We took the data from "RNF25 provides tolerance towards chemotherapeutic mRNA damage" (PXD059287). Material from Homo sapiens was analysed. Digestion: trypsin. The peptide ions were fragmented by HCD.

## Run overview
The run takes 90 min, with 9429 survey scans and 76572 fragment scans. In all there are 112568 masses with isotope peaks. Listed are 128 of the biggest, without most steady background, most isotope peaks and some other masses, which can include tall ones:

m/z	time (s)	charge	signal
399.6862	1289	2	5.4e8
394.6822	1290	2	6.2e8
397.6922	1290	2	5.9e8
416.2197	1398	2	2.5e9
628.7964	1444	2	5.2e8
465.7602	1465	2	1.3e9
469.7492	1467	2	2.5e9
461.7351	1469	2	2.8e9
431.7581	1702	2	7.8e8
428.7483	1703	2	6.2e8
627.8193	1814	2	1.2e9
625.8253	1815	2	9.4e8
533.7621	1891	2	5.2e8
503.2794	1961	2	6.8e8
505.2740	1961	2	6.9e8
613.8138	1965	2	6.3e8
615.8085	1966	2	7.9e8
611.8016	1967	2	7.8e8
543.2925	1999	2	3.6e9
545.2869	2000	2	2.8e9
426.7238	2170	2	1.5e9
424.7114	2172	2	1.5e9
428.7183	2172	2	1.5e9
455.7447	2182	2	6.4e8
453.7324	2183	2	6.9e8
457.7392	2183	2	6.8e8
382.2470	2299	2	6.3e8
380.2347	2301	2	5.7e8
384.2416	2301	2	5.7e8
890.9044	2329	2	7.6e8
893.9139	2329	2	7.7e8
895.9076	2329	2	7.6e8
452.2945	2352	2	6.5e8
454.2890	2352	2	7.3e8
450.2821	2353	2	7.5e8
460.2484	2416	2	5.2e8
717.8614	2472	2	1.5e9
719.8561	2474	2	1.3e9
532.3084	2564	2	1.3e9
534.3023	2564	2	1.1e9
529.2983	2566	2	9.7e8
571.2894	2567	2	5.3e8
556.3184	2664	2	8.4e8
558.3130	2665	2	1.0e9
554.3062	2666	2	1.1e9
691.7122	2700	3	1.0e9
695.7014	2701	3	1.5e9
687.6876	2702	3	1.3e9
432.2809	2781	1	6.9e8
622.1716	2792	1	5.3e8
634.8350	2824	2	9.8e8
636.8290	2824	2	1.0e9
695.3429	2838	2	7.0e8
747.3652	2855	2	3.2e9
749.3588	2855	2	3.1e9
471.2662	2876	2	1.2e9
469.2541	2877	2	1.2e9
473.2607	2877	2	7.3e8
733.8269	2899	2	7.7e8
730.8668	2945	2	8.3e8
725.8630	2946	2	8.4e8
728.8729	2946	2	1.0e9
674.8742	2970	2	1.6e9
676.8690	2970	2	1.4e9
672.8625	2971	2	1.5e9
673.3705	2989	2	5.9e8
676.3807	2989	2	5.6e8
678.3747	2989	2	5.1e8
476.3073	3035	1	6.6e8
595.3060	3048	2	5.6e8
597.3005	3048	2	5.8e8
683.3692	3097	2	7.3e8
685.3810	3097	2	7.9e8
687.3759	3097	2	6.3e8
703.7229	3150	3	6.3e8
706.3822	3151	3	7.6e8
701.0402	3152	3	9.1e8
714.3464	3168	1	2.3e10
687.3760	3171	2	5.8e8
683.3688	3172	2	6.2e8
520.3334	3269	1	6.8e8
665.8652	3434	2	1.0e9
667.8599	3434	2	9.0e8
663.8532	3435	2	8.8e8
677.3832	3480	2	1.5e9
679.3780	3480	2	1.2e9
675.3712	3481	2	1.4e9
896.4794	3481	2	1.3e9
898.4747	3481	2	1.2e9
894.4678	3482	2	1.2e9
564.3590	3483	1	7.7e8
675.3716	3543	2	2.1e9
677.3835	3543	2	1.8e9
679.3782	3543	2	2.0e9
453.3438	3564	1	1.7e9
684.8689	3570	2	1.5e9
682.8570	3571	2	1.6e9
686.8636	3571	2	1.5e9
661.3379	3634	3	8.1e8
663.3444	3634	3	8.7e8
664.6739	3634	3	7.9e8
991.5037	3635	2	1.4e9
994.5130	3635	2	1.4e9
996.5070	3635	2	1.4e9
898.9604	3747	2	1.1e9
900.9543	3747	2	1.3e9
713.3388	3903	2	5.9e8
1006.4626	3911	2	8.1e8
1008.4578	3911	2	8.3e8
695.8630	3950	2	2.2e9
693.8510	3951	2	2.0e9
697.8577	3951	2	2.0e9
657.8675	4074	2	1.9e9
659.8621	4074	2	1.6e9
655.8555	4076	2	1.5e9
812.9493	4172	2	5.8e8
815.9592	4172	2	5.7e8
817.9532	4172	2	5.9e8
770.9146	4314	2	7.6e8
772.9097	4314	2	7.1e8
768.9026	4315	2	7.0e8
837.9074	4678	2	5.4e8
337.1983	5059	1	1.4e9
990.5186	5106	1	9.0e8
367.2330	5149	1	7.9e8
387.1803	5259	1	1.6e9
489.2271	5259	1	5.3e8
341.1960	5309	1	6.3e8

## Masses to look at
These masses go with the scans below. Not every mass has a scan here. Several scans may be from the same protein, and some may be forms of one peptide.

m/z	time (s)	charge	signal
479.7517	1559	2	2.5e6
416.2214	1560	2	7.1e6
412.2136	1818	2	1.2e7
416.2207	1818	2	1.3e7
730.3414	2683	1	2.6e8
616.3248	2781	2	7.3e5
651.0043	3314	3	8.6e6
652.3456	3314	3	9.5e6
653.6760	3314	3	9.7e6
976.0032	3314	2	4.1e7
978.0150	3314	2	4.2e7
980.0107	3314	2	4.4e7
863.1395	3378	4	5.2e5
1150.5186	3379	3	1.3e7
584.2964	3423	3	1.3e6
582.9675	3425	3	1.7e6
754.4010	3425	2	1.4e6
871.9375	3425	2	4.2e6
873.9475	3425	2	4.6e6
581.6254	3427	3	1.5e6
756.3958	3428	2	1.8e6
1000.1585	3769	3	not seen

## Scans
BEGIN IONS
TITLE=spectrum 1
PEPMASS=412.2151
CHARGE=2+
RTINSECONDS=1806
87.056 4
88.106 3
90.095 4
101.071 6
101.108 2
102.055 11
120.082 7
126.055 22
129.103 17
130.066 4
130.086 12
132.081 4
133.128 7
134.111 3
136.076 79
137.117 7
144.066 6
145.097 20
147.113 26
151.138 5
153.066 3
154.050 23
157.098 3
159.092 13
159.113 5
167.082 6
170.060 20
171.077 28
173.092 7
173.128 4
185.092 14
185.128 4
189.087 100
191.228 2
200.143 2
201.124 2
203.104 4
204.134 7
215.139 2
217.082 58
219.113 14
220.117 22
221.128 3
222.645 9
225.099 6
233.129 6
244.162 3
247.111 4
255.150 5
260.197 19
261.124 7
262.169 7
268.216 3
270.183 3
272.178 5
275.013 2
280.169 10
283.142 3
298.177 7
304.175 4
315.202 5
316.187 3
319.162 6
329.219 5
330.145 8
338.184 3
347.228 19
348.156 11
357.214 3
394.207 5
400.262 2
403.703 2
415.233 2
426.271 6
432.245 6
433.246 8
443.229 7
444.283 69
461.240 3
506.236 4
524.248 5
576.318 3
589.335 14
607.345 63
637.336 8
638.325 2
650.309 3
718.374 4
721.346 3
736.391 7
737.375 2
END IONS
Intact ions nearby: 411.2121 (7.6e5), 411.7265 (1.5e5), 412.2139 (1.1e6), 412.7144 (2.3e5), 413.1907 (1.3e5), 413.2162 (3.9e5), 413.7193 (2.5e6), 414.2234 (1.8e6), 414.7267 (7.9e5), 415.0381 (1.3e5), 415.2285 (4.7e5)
Labelled peaks:
147.113	y1 +K
260.197	y2 +I
347.228	y3 +S
444.283	y4 +P
222.645	y4++
607.345	y5 +Y
304.175	y5++
736.391	y6 +E
217.082	b2 +SE
129.103	y1-H2O
130.086	y1-NH3
329.219	y3-H2O
426.271	y4-H2O
589.335	y5-H2O
718.374	y6-H2O
189.087	a2
403.703	parent-NH3++
157.098	int PS-CO
167.082	int PS-H2O
173.128	int SI-CO
185.092	int PS
201.124	int SI
233.129	int YP-CO
261.124	int YP
298.177	int PSI
330.145	int YPS-H2O
348.156	int YPS
461.240	int YPSI
101.108	immonium K
102.055	immonium E
136.076	immonium Y
Suggested sequence: SEYPSIK (prob. 0.99)
Source protein: NPC intracellular cholesterol transporter 2 (NPC2, P61916)

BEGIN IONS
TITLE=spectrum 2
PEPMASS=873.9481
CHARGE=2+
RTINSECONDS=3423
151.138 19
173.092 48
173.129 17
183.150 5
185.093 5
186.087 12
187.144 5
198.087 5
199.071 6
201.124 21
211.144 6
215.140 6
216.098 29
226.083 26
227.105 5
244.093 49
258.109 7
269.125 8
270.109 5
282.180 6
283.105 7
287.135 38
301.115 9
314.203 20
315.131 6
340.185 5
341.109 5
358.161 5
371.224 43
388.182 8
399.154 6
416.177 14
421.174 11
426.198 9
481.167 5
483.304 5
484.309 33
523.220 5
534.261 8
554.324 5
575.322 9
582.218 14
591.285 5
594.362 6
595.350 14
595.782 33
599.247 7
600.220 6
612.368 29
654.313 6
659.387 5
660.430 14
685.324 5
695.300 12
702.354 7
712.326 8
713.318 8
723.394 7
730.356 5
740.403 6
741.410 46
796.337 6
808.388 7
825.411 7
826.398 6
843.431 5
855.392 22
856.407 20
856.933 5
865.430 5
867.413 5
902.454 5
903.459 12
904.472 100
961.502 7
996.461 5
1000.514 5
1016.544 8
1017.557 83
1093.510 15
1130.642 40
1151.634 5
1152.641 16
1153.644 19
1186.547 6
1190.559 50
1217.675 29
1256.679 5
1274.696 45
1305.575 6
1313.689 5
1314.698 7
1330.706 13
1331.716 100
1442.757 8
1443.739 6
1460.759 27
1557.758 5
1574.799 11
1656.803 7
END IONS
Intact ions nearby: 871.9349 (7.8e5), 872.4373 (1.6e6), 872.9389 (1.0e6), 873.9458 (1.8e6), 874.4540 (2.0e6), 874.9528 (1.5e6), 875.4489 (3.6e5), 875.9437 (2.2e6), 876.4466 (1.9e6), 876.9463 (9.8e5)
Labelled peaks:
151.138	y1 +K[+4.0251]
314.203	y2 +Y
371.224	y3 +G
484.309	y4 +L
612.368	y5 +Q
741.410	y6 +E
904.472	y7 +Y
1017.557	y8 +L
1130.642	y9 +L
1217.675	y10 +S
1274.696	y11 +G
1331.716	y12 +G
1460.759	y13 +E
1574.799	y14 +N
173.092	b2 +TA
287.135	b3 +N
416.177	b4 +E
723.394	y6-H2O
1256.679	y11-H2O
1314.698	y12-NH3
1442.757	y13-H2O
1443.739	y13-NH3
269.125	b3-H2O
270.109	b3-NH3
399.154	b4-NH3
599.247	b7-H2O
712.326	b8-H2O
713.318	b8-NH3
825.411	b9-H2O
826.398	b9-NH3
388.182	a4
865.430	parent-NH3++
173.129	int SL-CO
186.087	int AN
201.124	int SL
216.098	int NE-CO
226.083	int NE-H2O
244.093	int NE
258.109	int EQ
283.105	int NEG-H2O
301.115	int NEG
315.131	int ANE
421.174	int YEQ
Suggested sequence: TANEGGSLLYEQLGYK[+4.0251] (prob. 0.99)
Source protein: Sodium-coupled neutral amino acid symporter 2 (SLC38A2, Q96QD8)

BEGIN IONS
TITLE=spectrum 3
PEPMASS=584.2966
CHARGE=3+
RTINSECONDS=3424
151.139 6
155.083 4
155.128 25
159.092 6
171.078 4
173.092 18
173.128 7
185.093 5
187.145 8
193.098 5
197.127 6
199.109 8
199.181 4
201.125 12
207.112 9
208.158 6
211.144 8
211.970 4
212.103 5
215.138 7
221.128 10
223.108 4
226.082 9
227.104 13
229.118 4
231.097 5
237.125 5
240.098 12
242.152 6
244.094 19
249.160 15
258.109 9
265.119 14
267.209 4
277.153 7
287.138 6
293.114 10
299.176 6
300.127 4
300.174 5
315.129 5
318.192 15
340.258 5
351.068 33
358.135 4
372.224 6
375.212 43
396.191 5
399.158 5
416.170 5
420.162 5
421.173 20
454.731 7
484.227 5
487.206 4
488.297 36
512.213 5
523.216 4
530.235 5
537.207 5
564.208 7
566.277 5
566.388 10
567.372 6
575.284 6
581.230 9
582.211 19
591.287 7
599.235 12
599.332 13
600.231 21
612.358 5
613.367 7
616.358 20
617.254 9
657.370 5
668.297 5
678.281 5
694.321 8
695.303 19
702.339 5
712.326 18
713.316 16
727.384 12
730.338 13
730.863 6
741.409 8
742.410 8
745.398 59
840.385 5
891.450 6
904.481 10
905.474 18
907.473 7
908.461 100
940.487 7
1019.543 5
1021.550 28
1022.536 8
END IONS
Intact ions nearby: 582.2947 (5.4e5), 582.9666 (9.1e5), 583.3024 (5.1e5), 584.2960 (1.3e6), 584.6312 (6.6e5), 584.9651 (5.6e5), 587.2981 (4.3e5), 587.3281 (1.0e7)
Compared with scan 2, this peptide measures about 3.99 Da heavier. The peaks in common include that scan's b2 and b3. Moved by the same mass: that scan's y1 to 155.128, y2 to 318.192, y3 to 375.212, y4 to 488.297, y5 to 616.358.
Labelled peaks:
155.128	y1 +K[+8.0142]
318.192	y2 +Y
375.212	y3 +G
488.297	y4 +L
616.358	y5 +Q
745.398	y6 +E
908.461	y7 +Y
454.731	y7++
1021.550	y8 +L
173.092	b2 +TA
287.138	b3 +N
617.254	b7
730.338	b8 +L
599.332	y5-NH3
727.384	y6-H2O
155.083	b2-H2O
399.158	b4-NH3
512.213	b6-H2O
599.235	b7-H2O
600.231	b7-NH3
712.326	b8-H2O
713.316	b8-NH3
702.339	a8
173.128	int SL-CO
201.125	int SL
226.082	int NE-H2O
240.098	int EQ-H2O
242.152	int QL
244.094	int NE
249.160	int LY-CO
258.109	int EQ
265.119	int YE-CO
277.153	int LY
293.114	int YE
315.129	int ANE
358.135	int NEGG
421.173	int YEQ
Suggested sequence: TANEGGSLLYEQLGYK[+8.0142] (prob. 0.99)
Source protein: Sodium-coupled neutral amino acid symporter 2 (SLC38A2, Q96QD8)

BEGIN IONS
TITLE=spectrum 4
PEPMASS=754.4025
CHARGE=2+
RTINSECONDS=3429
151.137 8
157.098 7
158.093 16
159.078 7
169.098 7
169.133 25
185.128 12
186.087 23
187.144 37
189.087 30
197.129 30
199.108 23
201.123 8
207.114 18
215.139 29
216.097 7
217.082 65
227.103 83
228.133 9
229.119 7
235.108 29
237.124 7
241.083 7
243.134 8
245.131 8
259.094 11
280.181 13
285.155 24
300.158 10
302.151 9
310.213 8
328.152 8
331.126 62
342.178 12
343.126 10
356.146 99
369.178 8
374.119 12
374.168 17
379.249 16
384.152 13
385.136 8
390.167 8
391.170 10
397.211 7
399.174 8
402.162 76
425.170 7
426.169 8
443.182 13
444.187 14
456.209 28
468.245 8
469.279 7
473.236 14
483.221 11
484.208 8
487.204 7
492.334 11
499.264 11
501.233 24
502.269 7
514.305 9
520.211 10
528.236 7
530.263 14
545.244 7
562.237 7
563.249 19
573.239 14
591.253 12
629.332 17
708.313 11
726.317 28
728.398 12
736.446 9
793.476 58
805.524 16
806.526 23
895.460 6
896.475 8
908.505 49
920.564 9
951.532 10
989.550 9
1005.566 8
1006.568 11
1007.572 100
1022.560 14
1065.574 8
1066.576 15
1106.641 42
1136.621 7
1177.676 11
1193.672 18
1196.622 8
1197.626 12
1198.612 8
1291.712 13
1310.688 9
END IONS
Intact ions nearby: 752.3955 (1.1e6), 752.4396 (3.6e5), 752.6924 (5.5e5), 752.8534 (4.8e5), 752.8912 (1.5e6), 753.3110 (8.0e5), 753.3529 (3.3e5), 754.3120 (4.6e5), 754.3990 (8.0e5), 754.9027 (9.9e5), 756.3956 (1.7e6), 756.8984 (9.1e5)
Labelled peaks:
151.137	y1 +K[+4.0251]
280.181	y2 +E
379.249	y3 +V
492.334	y4 +L
793.476	y7 +GPF
908.505	y8 +D
1007.572	y9 +V
1106.641	y10 +V
1177.676	y11 +A
1291.712	y12 +N
217.082	b2 +SE
331.126	b3 +N
402.162	b4 +A
501.233	b5 +V
384.152	b4-H2O
385.136	b4-NH3
483.221	b5-H2O
484.208	b5-NH3
189.087	a2
374.168	a4
473.236	a5
285.155	int NAV
302.151	int GPF
369.178	int VDGP
Suggested sequence: SENAVVDGPFLVEK[+4.0251] (prob. 0.99)
Source protein: NHL repeat-containing protein 2 (NHLRC2, Q8NBF2)

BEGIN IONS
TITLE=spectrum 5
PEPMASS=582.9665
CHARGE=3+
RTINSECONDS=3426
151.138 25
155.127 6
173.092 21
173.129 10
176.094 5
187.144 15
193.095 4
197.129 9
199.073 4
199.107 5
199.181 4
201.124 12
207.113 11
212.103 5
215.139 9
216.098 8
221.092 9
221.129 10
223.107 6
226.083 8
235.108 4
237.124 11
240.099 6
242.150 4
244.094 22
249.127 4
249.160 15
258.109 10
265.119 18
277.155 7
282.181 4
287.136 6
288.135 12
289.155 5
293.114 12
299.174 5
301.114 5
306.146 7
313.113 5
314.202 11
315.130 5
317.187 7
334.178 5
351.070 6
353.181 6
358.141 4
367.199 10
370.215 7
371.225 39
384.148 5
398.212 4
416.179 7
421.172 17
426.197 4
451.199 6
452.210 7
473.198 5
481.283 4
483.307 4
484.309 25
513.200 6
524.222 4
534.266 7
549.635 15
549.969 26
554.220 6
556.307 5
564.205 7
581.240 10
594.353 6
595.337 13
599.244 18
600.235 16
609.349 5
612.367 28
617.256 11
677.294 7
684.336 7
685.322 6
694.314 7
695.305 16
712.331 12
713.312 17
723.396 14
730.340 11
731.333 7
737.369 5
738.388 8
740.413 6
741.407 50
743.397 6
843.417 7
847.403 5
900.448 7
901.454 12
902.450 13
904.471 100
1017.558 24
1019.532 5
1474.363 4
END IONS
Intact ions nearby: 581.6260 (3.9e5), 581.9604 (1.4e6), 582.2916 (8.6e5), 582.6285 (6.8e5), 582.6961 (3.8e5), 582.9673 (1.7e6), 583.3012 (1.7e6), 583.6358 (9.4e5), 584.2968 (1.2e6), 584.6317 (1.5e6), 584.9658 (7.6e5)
Same neutral mass as scan 2, in a different charge state and at about the same time. Shared peaks include that scan's y1, y2, y3, y4, y5, y6, y7 and y8.
Labelled peaks:
151.138	y1 +K[+4.0251]
314.202	y2 +Y
371.225	y3 +G
484.309	y4 +L
612.367	y5 +Q
741.407	y6 +E
904.471	y7 +Y
1017.558	y8 +L
609.349	y10++ +SL
173.092	b2 +TA
287.136	b3 +N
416.179	b4 +E
473.198	b5 +G
617.256	b7 +GS
730.340	b8 +L
843.417	b9 +L
595.337	y5-NH3
723.396	y6-H2O
513.200	b6-NH3
599.244	b7-H2O
600.235	b7-NH3
712.331	b8-H2O
713.312	b8-NH3
173.129	int SL-CO
201.124	int SL
216.098	int NE-CO
221.092	int GY
226.083	int NE-H2O
240.099	int EQ-H2O
242.150	int QL
244.094	int NE
249.160	int LY-CO
258.109	int EQ
265.119	int YE-CO
277.155	int LY
293.114	int YE
299.174	int QLG
301.114	int NEG
315.130	int ANE
334.178	int LGY
421.172	int YEQ
Suggested sequence: TANEGGSLLYEQLGYK[+4.0251] (prob. 0.99)
Source protein: Sodium-coupled neutral amino acid symporter 2 (SLC38A2, Q96QD8)

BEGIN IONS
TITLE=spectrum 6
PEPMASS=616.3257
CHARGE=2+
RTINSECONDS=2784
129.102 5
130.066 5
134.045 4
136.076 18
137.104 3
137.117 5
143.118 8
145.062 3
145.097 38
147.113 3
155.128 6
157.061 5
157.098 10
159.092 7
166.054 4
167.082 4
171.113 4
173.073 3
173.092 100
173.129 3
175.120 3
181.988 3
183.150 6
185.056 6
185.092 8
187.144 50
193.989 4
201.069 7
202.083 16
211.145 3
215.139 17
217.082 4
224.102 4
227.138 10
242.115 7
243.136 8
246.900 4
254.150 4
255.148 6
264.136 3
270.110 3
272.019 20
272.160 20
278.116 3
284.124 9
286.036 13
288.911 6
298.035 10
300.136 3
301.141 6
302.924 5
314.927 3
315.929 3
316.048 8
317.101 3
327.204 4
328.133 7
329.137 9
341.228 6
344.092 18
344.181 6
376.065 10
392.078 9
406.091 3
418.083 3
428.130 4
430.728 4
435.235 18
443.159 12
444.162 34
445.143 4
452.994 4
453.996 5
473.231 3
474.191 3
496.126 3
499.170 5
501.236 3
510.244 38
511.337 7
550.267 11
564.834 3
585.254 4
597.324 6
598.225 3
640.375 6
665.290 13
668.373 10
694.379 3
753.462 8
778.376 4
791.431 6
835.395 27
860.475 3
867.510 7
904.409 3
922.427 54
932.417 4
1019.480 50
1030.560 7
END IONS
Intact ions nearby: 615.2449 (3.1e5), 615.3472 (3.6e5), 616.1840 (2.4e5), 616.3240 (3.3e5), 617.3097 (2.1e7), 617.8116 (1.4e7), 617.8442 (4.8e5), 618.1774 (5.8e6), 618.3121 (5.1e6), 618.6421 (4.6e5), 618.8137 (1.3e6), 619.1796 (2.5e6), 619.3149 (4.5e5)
Labelled peaks:
155.128	y1 +K[+8.0142]
341.228	y3 +SV
511.337	y5 +GI
640.375	y6 +E
753.462	y7 +L
867.510	y8 +N
1030.560	y9 +Y
202.083	b2 +SN
137.117	y1-H2O
185.056	b2-NH3
136.076	immonium Y
Suggested sequence: SNYNLEGISVK[+8.0142] (prob. 0.85); or anything else (prob. 0.15)
Source protein: Echinoderm microtubule-associated protein-like 3 (EML3, Q32P44)

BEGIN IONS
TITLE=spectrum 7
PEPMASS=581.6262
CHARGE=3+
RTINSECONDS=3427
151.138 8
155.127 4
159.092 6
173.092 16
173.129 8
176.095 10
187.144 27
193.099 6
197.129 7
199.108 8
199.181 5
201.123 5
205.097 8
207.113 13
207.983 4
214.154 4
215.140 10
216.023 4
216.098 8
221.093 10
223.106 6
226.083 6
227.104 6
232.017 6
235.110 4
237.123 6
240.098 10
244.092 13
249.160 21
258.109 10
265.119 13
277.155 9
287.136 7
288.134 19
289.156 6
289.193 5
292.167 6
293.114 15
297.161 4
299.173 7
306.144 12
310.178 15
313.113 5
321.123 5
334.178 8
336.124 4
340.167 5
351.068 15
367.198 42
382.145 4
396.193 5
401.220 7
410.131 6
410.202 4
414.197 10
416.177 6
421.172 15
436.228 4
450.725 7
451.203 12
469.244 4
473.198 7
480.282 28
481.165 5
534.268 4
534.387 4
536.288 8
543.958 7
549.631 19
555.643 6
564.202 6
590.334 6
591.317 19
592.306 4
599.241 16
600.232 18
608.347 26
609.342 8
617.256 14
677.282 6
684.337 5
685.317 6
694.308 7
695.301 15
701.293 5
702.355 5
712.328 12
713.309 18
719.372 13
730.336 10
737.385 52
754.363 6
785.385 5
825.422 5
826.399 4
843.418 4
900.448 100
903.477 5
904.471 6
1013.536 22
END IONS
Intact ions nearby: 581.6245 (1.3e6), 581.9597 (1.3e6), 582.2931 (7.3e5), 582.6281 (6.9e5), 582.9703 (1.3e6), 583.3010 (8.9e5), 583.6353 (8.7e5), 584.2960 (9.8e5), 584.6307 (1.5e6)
Against scan 5, this peptide measures about 4.02 Da lighter. The peaks in common include that scan's b2, b3, b4, b5, b7, b8 and b9. Moved by the same mass: scan 5's y2 to 310.178, y3 to 367.198, y4 to 480.282, y5 to 608.347, y6 to 737.385.
Labelled peaks:
310.178	y2 +YK
367.198	y3 +G
480.282	y4 +L
608.347	y5 +Q
737.385	y6 +E
900.448	y7 +Y
450.725	y7++
1013.536	y8 +L
173.092	b2 +TA
287.136	b3 +N
416.177	b4 +E
473.198	b5 +G
617.256	b7 +GS
730.336	b8 +L
843.418	b9 +L
292.167	y2-H2O
591.317	y5-NH3
719.372	y6-H2O
599.241	b7-H2O
600.232	b7-NH3
712.328	b8-H2O
713.309	b8-NH3
825.422	b9-H2O
826.399	b9-NH3
173.129	int SL-CO
193.099	int GY-CO
201.123	int SL
216.098	int NE-CO
221.093	int GY
226.083	int NE-H2O
240.098	int EQ-H2O
244.092	int NE
249.160	int LY-CO
258.109	int EQ
265.119	int YE-CO
277.155	int LY
293.114	int YE
299.173	int QLG
334.178	int LGY
421.172	int YEQ
Suggested sequence: TANEGGSLLYEQLGYK (prob. 0.99)
Source protein: Sodium-coupled neutral amino acid symporter 2 (SLC38A2, Q96QD8)

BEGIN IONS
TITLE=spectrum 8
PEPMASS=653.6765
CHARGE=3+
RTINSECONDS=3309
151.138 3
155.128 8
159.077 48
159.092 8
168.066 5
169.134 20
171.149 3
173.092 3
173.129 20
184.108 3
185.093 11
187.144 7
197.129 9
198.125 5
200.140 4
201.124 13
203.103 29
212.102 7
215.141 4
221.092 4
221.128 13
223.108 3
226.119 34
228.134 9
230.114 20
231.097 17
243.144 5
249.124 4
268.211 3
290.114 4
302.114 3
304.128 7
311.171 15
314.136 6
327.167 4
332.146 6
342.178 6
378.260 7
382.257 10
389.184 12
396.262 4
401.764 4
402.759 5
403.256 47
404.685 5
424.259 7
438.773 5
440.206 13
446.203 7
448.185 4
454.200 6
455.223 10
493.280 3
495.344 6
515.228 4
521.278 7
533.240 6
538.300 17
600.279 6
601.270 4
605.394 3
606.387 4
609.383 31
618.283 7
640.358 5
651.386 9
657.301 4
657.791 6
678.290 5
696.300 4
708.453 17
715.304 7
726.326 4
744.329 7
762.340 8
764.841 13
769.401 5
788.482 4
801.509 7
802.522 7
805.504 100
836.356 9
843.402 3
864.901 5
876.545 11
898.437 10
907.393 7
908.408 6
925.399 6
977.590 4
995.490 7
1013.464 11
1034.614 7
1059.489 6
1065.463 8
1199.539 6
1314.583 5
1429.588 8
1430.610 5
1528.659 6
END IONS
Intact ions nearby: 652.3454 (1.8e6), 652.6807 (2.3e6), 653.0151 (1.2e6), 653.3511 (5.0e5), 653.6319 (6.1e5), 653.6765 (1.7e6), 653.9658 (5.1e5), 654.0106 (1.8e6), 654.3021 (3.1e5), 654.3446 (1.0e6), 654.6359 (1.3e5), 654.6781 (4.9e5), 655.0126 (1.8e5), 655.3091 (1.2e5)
Labelled peaks:
155.128	y1 +K[+8.0142]
268.211	y2 +I
382.257	y3 +N
495.344	y4 +L
609.383	y5 +N
708.453	y6 +V
805.504	y7 +P
403.256	y7++
876.545	y8 +A
438.773	y8++
977.590	y9 +T
1034.614	y10 +G
159.077	b2 +TG
230.114	b3 +A
327.167	b4 +P
455.223	b5 +Q
618.283	b6 +Y
762.340	b8 +GS
925.399	b9 +Y
788.482	y7-NH3
212.102	b3-H2O
600.279	b6-H2O
601.270	b6-NH3
657.301	b7-H2O
744.329	b8-H2O
907.393	b9-H2O
1065.463	b11-H2O
169.134	int PV-CO
173.092	int TA
197.129	int PV
198.125	int PQ-CO
200.140	int NL-CO
221.092	int YG
226.119	int PQ
228.134	int NL
311.171	int PVN
342.178	int NLN
389.184	int PQY
424.259	int PVNL
446.203	int PQYG
533.240	int PQYGS
538.300	int PVNLN
651.386	int PVNLNI
696.300	int PQYGSY
Suggested sequence: TGAPQYGSYGTAPVNLNIK[+8.0142] (prob. 0.99)
Source protein: Pre-mRNA 3'-end-processing factor FIP1 (FIP1L1, Q6UN15)

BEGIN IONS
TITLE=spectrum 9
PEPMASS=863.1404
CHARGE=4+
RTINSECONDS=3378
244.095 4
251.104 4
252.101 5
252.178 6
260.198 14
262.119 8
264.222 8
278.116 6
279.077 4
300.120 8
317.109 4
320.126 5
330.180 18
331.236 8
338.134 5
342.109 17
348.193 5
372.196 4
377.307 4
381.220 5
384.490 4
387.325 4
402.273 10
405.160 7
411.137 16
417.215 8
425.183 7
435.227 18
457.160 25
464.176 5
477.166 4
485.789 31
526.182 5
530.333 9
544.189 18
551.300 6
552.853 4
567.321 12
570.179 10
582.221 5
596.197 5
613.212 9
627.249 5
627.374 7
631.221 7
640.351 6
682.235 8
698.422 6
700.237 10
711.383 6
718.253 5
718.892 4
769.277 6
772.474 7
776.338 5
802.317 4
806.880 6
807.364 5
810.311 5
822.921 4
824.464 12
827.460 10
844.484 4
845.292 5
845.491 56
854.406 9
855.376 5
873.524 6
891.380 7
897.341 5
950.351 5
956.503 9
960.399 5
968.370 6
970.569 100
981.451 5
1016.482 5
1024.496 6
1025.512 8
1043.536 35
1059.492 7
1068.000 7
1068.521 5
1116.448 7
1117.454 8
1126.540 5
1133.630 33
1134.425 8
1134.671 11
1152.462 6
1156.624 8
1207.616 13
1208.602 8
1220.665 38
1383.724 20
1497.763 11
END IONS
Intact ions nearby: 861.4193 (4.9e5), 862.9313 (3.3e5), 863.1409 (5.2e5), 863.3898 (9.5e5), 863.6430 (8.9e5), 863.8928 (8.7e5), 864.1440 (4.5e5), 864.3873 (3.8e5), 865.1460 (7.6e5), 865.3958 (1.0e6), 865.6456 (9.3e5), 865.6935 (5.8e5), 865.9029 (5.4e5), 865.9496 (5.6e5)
Labelled peaks:
260.198	y2 +LK
331.236	y3 +A
402.273	y4 +A
530.333	y5 +Q
772.474	y6 +K[+114.0429]
873.524	y7 +T
970.569	y8 +P
485.789	y8++
1133.630	y9 +Y
567.321	y9++
1220.665	y10 +S
1383.724	y11 +Y
1497.763	y12 +N
822.921	y13++ +F
1024.496	y17++
1068.000	y18++ +S
348.193	b3 +FSI
435.227	b4 +S
776.338	b7 +PDE
891.380	b8 +D
1152.462	b11 +SSS
1059.492	y18-NH3++
330.180	b3-H2O
417.215	b4-H2O
960.399	b9-H2O
251.104	int SY
262.119	int FN
278.116	int NY
300.120	int SPD
317.109	int NSD
320.126	int SSY-H2O
338.134	int SSY
425.183	int FNY
457.160	int PDED
464.176	int NSDF
544.189	int PDEDS
631.221	int PDEDSS
711.383	int PTK[+114.0429]QAA
Suggested sequence: FSISPDEDSSSYSSNSDFNYSYPTK[+114.0429]QAALK (prob. 0.99)
Source protein: Sodium-coupled neutral amino acid symporter 2 (SLC38A2, Q96QD8)

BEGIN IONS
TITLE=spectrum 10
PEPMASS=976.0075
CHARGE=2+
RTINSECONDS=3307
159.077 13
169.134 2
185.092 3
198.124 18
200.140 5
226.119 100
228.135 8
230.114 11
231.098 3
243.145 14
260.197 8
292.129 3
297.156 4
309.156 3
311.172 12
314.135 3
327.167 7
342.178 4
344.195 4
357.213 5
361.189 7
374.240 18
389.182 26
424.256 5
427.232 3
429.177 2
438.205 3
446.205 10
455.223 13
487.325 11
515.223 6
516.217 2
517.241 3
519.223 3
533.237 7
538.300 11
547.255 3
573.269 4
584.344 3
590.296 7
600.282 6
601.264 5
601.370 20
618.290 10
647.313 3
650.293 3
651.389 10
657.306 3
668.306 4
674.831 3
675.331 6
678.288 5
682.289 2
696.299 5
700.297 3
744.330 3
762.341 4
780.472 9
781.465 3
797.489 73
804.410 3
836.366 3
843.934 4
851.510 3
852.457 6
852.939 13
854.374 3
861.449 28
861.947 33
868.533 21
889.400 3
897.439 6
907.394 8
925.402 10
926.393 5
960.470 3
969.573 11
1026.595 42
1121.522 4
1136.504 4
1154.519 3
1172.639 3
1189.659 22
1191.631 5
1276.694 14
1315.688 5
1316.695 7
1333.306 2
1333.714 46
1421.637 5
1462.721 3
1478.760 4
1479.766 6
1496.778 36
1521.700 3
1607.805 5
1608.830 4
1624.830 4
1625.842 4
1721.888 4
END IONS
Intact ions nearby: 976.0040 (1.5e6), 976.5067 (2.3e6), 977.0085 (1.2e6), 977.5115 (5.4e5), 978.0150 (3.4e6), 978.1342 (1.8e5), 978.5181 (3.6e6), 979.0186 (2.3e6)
Compared with scan 8, the neutral mass is about 8.01 Da lighter. The peaks in common include that scan's b2, b3, b4, b5, b6, b8 and b9. Shifted by that mass: scan 8's y2 to 260.197, y3 to 374.240, y4 to 487.325, y5 to 601.370, y7 to 797.489.
Labelled peaks:
260.197	y2 +IK
374.240	y3 +N
487.325	y4 +L
601.370	y5 +N
797.489	y7 +PV
868.533	y8 +A
969.573	y9 +T
1026.595	y10 +G
1189.659	y11 +Y
1276.694	y12 +S
1333.714	y13 +G
1496.778	y14 +Y
1624.830	y15 +Q
1721.888	y16 +P
861.449	y16++
159.077	b2 +TG
230.114	b3 +A
327.167	b4 +P
455.223	b5 +Q
618.290	b6 +Y
762.341	b8 +GS
925.402	b9 +Y
1154.519	b12 +GTA
357.213	y3-NH3
584.344	y5-NH3
1172.639	y11-NH3
1316.695	y13-NH3
1478.760	y14-H2O
1607.805	y15-NH3
804.410	y15-NH3++
852.939	y16-NH3++
309.156	b4-H2O
600.282	b6-H2O
601.264	b6-NH3
657.306	b7-H2O
744.330	b8-H2O
907.394	b9-H2O
1136.504	b12-H2O
427.232	a5
590.296	a6
198.124	int PQ-CO
200.140	int NL-CO
226.119	int PQ
228.135	int NL
292.129	int QY
297.156	int APQ
311.172	int PVN
342.178	int NLN
389.182	int PQY
424.256	int PVNL
446.205	int PQYG
533.237	int PQYGS
538.300	int PVNLN
696.299	int PQYGSY
861.947	y16++ 13C
1479.766	y14-H2O 13C
1625.842	y15 13C
Suggested sequence: TGAPQYGSYGTAPVNLNIK (prob. 0.99)
Source protein: Pre-mRNA 3'-end-processing factor FIP1 (FIP1L1, Q6UN15)

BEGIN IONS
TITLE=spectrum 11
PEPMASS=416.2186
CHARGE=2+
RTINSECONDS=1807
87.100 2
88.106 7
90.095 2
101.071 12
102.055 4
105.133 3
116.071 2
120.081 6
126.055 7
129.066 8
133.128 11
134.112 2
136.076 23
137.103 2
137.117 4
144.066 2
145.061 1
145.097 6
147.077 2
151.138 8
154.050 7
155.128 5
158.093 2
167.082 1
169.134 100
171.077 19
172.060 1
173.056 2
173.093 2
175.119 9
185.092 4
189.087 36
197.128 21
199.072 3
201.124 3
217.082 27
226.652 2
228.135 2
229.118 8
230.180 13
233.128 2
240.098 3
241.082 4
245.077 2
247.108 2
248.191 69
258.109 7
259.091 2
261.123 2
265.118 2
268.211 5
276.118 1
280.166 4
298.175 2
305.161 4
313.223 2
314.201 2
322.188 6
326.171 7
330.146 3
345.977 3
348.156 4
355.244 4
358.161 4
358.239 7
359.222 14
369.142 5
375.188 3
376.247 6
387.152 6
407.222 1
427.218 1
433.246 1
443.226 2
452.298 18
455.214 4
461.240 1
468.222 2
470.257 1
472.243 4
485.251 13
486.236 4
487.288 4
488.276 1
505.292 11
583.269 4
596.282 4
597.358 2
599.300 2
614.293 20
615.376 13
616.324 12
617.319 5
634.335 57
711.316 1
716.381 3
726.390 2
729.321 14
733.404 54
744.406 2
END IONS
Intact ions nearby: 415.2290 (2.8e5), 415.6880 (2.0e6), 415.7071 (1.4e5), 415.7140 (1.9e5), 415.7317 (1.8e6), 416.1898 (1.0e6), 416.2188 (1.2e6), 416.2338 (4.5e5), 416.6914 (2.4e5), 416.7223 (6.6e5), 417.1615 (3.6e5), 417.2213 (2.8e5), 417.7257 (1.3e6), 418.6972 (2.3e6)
Compared with scan 1, the neutral mass is about 8.01 Da heavier. The peaks in common include that scan's b2. Moved by the same mass, divided by the ion's charge: that scan's y2 to 268.211, y3 to 355.244, y4 to 452.298, y4++ to 226.652, y6 to 744.406.
Labelled peaks:
155.128	y1 +K[+8.0142]
268.211	y2 +I
355.244	y3 +S
452.298	y4 +P
226.652	y4++
744.406	y6 +EY
217.082	b2 +SE
137.117	y1-H2O
726.390	y6-H2O
199.072	b2-H2O
189.087	a2
102.055	immonium E
136.076	immonium Y
Suggested sequence: SEYPSIK[+8.0142] (prob. 0.85); or anything else (prob. 0.15)
Source protein: NPC intracellular cholesterol transporter 2 (NPC2, P61916)

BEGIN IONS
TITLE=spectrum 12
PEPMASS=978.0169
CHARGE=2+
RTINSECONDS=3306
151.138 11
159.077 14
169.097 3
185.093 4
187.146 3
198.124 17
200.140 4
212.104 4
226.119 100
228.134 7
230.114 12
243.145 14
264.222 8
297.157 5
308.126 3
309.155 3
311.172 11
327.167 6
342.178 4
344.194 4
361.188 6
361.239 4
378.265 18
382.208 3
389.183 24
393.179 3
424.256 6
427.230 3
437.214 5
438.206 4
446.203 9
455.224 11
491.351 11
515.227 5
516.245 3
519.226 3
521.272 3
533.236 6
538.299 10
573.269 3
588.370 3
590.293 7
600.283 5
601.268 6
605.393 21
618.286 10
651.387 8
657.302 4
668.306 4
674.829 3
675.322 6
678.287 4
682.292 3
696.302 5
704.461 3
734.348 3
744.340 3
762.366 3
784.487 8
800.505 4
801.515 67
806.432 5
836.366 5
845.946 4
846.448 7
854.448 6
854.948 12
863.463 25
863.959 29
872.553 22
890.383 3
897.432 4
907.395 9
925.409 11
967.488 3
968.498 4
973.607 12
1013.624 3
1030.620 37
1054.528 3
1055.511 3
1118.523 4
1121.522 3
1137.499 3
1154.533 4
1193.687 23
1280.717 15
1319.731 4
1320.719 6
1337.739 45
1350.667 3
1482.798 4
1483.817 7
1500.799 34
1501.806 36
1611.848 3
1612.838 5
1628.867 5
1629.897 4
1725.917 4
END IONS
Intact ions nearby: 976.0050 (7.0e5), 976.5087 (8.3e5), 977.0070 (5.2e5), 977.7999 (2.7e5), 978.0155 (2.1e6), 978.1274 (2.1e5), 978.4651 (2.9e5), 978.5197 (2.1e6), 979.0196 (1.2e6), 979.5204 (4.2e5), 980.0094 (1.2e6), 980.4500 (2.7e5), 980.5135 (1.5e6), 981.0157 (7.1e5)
Against scan 10, the neutral mass is about 4.02 Da heavier. The peaks in common include that scan's b2, b3, b4, b5, b6 and b9. Moved by the same mass: scan 10's y2 to 264.222, y3 to 378.265, y4 to 491.351, y5 to 605.393, y7 to 801.515.
Labelled peaks:
151.138	y1 +K[+4.0251]
264.222	y2 +I
378.265	y3 +N
491.351	y4 +L
605.393	y5 +N
704.461	y6 +V
801.515	y7 +P
872.553	y8 +A
973.607	y9 +T
1030.620	y10 +G
1193.687	y11 +Y
1280.717	y12 +S
1337.739	y13 +G
1500.799	y14 +Y
1628.867	y15 +Q
1725.917	y16 +P
863.463	y16++
159.077	b2 +TG
230.114	b3 +A
327.167	b4 +P
455.224	b5 +Q
618.286	b6 +Y
925.409	b9 +GSY
361.239	y3-NH3
588.370	y5-NH3
784.487	y7-NH3
1319.731	y13-H2O
1320.719	y13-NH3
1482.798	y14-H2O
1611.848	y15-NH3
854.448	y16-H2O++
854.948	y16-NH3++
212.104	b3-H2O
309.155	b4-H2O
437.214	b5-H2O
600.283	b6-H2O
601.268	b6-NH3
657.302	b7-H2O
744.340	b8-H2O
907.395	b9-H2O
427.230	a5
590.293	a6
169.097	int AP
198.124	int PQ-CO
200.140	int NL-CO
226.119	int PQ
228.134	int NL
297.157	int APQ
308.126	int YGS
311.172	int PVN
342.178	int NLN
382.208	int APVN
389.183	int PQY
393.179	int YGTA
424.256	int PVNL
446.203	int PQYG
533.236	int PQYGS
538.299	int PVNLN
651.387	int PVNLNI
696.302	int PQYGSY
863.959	y16++ 13C
1501.806	y14 13C
1612.838	y15-NH3 13C
Suggested sequence: TGAPQYGSYGTAPVNLNIK[+4.0251] (prob. 0.99)
Source protein: Pre-mRNA 3'-end-processing factor FIP1 (FIP1L1, Q6UN15)

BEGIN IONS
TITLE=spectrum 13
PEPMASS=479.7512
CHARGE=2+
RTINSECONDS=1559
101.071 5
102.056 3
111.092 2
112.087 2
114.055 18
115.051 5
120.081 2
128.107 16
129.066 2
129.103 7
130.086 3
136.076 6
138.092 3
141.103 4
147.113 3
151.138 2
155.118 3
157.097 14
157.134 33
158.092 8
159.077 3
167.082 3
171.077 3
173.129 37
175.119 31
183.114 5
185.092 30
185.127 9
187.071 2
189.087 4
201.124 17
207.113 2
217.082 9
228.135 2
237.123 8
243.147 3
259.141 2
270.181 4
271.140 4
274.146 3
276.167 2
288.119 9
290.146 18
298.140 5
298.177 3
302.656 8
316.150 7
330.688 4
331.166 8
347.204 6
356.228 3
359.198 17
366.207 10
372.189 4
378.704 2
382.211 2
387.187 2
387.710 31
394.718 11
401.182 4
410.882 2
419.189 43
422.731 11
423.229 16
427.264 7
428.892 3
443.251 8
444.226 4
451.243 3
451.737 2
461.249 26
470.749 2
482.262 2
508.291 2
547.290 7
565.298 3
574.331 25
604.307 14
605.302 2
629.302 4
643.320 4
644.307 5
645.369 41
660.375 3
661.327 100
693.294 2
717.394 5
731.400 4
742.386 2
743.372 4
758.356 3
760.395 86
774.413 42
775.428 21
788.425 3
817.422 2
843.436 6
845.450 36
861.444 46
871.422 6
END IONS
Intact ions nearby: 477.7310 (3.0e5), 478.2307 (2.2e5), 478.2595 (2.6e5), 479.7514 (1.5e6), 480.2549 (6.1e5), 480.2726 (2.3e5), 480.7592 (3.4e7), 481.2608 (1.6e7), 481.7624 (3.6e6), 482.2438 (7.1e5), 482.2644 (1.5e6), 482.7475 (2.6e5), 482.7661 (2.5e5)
Labelled peaks:
175.119	y1 +R
290.146	y2 +D
419.189	y3 +E
661.327	y4 +K[+114.0429]
331.166	y4++
774.413	y5 +L
387.710	y5++
845.450	y6 +A
423.229	y6++
114.055	b1 +[+42.0106]-A
185.092	b2 +A
298.177	b3 +L
158.092	y1-NH3
401.182	y3-H2O
643.320	y4-H2O
644.307	y4-NH3
378.704	y5-H2O++
167.082	b2-H2O
157.097	a2
270.181	a3
470.749	parent-H2O++
427.264	int ALK[+114.0429]
102.056	immonium E
112.087	immonium R-NH3
Suggested sequence: [+42.0106]-AALK[+114.0429]EDR (prob. 0.99)
Source protein: RNA polymerase II elongation factor ELL (ELL, P55199)

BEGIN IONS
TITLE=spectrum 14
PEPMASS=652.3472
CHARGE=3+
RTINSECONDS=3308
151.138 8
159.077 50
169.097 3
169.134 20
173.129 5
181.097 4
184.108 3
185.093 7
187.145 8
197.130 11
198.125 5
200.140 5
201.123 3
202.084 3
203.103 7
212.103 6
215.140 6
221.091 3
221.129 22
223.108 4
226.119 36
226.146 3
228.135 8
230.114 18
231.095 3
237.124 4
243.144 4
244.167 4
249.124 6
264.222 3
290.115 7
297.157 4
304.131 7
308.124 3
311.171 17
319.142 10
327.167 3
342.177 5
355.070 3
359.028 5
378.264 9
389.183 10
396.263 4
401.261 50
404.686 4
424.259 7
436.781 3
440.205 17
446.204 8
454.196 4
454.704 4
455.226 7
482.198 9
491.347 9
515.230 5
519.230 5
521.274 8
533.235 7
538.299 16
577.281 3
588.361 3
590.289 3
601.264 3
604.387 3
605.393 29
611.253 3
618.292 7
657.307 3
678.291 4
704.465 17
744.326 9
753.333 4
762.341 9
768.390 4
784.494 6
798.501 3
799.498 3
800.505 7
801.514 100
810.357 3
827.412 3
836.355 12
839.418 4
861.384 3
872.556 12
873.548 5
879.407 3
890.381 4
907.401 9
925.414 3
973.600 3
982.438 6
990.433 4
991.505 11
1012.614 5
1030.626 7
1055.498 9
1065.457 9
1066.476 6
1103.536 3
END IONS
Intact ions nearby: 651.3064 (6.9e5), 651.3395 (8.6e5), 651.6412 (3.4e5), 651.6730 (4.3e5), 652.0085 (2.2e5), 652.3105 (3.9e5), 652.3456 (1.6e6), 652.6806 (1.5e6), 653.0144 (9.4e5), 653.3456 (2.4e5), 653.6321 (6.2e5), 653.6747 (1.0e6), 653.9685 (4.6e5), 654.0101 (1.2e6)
The same neutral mass as scan 12, at another charge and at about the same time. The peaks in common include that scan's y3, y4, y5, y6, y7, y8, y9 and y10.
Labelled peaks:
151.138	y1 +K[+4.0251]
264.222	y2 +I
378.264	y3 +N
491.347	y4 +L
605.393	y5 +N
704.465	y6 +V
801.514	y7 +P
401.261	y7++
872.556	y8 +A
436.781	y8++
973.600	y9 +T
1030.626	y10 +G
159.077	b2 +TG
230.114	b3 +A
327.167	b4 +P
455.226	b5 +Q
618.292	b6 +Y
762.341	b8 +GS
925.414	b9 +Y
982.438	b10 +G
588.361	y5-NH3
784.494	y7-NH3
1012.614	y10-H2O
212.103	b3-H2O
601.264	b6-NH3
657.307	b7-H2O
744.326	b8-H2O
907.401	b9-H2O
1065.457	b11-H2O
169.097	int AP
169.134	int PV-CO
197.130	int PV
198.125	int PQ-CO
200.140	int NL-CO
221.091	int YG
226.119	int PQ
228.135	int NL
290.115	int YGS-H2O
297.157	int APQ
308.124	int YGS
311.171	int PVN
342.177	int NLN
389.183	int PQY
424.259	int PVNL
446.204	int PQYG
533.235	int PQYGS
538.299	int PVNLN
Suggested sequence: TGAPQYGSYGTAPVNLNIK[+4.0251] (prob. 0.99)
Source protein: Pre-mRNA 3'-end-processing factor FIP1 (FIP1L1, Q6UN15)

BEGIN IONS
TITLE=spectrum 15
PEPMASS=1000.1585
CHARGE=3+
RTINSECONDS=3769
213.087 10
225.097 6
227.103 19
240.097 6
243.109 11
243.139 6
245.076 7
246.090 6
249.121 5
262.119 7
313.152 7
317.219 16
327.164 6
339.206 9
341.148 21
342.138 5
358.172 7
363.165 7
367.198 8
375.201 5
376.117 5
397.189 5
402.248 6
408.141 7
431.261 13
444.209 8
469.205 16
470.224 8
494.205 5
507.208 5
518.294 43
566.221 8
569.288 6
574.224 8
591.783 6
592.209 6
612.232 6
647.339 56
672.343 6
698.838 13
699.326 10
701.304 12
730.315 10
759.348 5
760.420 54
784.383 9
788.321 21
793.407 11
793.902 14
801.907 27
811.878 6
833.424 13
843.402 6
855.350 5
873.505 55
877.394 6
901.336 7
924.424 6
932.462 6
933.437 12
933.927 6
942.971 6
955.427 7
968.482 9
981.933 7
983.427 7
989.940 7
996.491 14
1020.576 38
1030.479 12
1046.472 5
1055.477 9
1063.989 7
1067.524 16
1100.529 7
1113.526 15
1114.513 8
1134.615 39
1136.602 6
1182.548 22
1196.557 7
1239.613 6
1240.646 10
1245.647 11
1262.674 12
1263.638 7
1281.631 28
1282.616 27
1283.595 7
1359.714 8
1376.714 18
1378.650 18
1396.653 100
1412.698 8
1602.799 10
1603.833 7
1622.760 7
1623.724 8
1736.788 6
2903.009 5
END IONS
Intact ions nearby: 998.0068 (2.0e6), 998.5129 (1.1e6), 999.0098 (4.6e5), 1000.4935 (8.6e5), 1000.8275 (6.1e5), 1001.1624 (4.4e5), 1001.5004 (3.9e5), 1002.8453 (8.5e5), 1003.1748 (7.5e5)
Labelled peaks:
317.219	y3 +LGK
431.261	y4 +N
518.294	y5 +S
647.339	y6 +E
760.420	y7 +L
873.505	y8 +L
1020.576	y9 +F
1134.615	y10 +N
1262.674	y11 +Q
1376.714	y12 +N
1602.799	y14 +PE
801.907	y14++
367.198	b4
833.424	b7 +K[+114.0429]SH
996.491	b8 +Y
1067.524	b9 +A
1182.548	b10 +D
591.783	b10++
1281.631	b11 +V
1396.653	b12 +D
698.838	b12++
1622.760	b14 +PE
811.878	b14++
1736.788	b15 +N
989.940	b17++ +QN
1245.647	y11-NH3
793.407	y14-NH3++
1378.650	b12-H2O
924.424	b16-NH3++
213.087	int DP
225.097	int SH
227.103	int PE
243.109	int NQ
262.119	int NF
341.148	int PEN
375.201	int NFL
444.209	int LESN
469.205	int PENQ
730.315	int PENQNF
793.902	y14-NH3++ 13C
Suggested sequence: [-17.0265]-QAALK[+114.0429]SHYADVDPENQNFLLESNLGK (prob. 0.99)
Source protein: Sodium-coupled neutral amino acid symporter 2 (SLC38A2, Q96QD8)

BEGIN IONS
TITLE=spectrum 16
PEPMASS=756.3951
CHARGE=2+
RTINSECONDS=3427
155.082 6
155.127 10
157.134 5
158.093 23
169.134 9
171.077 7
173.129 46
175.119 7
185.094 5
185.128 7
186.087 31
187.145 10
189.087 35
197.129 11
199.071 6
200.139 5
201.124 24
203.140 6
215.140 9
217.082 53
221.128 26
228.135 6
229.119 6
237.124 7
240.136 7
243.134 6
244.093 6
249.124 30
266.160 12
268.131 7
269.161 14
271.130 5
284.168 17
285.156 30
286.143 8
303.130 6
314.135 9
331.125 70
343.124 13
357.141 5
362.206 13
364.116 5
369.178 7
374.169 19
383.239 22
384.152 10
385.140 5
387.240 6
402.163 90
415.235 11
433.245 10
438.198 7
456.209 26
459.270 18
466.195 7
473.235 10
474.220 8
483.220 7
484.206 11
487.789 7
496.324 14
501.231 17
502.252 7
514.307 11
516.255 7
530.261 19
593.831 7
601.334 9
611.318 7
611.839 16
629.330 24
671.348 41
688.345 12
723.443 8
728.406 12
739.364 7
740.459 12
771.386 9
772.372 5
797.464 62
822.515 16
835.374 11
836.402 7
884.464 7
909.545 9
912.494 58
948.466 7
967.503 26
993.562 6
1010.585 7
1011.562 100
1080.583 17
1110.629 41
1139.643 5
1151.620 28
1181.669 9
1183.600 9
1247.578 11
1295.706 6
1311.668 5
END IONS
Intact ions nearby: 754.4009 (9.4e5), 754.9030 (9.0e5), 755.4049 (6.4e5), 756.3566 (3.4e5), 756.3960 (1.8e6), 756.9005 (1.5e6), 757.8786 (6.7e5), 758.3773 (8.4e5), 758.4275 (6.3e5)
Relative to scan 4, this peptide measures about 3.99 Da heavier. The peaks in common include scan 4's b2, b3, b4 and b5. Moved by the same mass: that scan's y1 to 155.127, y2 to 284.168, y3 to 383.239, y4 to 496.324, y7 to 797.464.
Labelled peaks:
155.127	y1 +K[+8.0142]
284.168	y2 +E
383.239	y3 +V
496.324	y4 +L
797.464	y7 +GPF
912.494	y8 +D
1011.562	y9 +V
1110.629	y10 +V
1181.669	y11 +A
1295.706	y12 +N
217.082	b2 +SE
331.125	b3 +N
402.163	b4 +A
501.231	b5 +V
266.160	y2-H2O
199.071	b2-H2O
384.152	b4-H2O
385.140	b4-NH3
483.220	b5-H2O
484.206	b5-NH3
189.087	a2
303.130	a3
374.169	a4
473.235	a5
155.082	int GP
158.093	int NA-CO
186.087	int NA
201.124	int VE-CO
229.119	int VE
244.093	int EN
285.156	int NAV
369.178	int VDGP
415.235	int GPFL
Suggested sequence: SENAVVDGPFLVEK[+8.0142] (prob. 0.99)
Source protein: NHL repeat-containing protein 2 (NHLRC2, Q8NBF2)

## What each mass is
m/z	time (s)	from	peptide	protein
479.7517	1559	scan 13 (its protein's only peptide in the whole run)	[+42.0106]-AALK[+114.0429]EDR	ELL (rests on one peptide)
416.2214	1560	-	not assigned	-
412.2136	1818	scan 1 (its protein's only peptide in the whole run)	SEYPSIK	NPC2 (rests on one peptide)
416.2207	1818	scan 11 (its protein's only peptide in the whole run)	SEYPSIK[+8.0142]	NPC2 (rests on one peptide)
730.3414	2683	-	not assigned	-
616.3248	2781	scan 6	SNYNLEGISVK[+8.0142]	EML3
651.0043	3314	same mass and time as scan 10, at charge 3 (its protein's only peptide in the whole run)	TGAPQYGSYGTAPVNLNIK	FIP1L1 (rests on one peptide)
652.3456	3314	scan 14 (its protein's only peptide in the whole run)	TGAPQYGSYGTAPVNLNIK[+4.0251]	FIP1L1 (rests on one peptide)
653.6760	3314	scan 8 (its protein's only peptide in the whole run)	TGAPQYGSYGTAPVNLNIK[+8.0142]	FIP1L1 (rests on one peptide)
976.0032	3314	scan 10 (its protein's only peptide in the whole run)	TGAPQYGSYGTAPVNLNIK	FIP1L1 (rests on one peptide)
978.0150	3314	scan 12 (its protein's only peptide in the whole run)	TGAPQYGSYGTAPVNLNIK[+4.0251]	FIP1L1 (rests on one peptide)
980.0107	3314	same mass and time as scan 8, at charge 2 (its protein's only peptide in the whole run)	TGAPQYGSYGTAPVNLNIK[+8.0142]	FIP1L1 (rests on one peptide)
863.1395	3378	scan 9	FSISPDEDSSSYSSNSDFNYSYPTK[+114.0429]QAALK	SLC38A2
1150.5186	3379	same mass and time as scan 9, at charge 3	FSISPDEDSSSYSSNSDFNYSYPTK[+114.0429]QAALK	SLC38A2
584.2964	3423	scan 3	TANEGGSLLYEQLGYK[+8.0142]	SLC38A2
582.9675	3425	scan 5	TANEGGSLLYEQLGYK[+4.0251]	SLC38A2
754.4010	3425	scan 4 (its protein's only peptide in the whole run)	SENAVVDGPFLVEK[+4.0251]	NHLRC2 (rests on one peptide)
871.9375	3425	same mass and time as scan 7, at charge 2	TANEGGSLLYEQLGYK	SLC38A2
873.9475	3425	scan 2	TANEGGSLLYEQLGYK[+4.0251]	SLC38A2
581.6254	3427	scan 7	TANEGGSLLYEQLGYK	SLC38A2
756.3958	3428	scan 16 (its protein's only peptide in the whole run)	SENAVVDGPFLVEK[+8.0142]	NHLRC2 (rests on one peptide)
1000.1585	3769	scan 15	[-17.0265]-QAALK[+114.0429]SHYADVDPENQNFLLESNLGK	SLC38A2

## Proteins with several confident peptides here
- Scans 2, 3, 5, 7, 9 and 15: 3 peptides of Sodium-coupled neutral amino acid symporter 2 (SLC38A2, Q96QD8). These scans cover residues 9-59 and 125-140 of its 506 residues.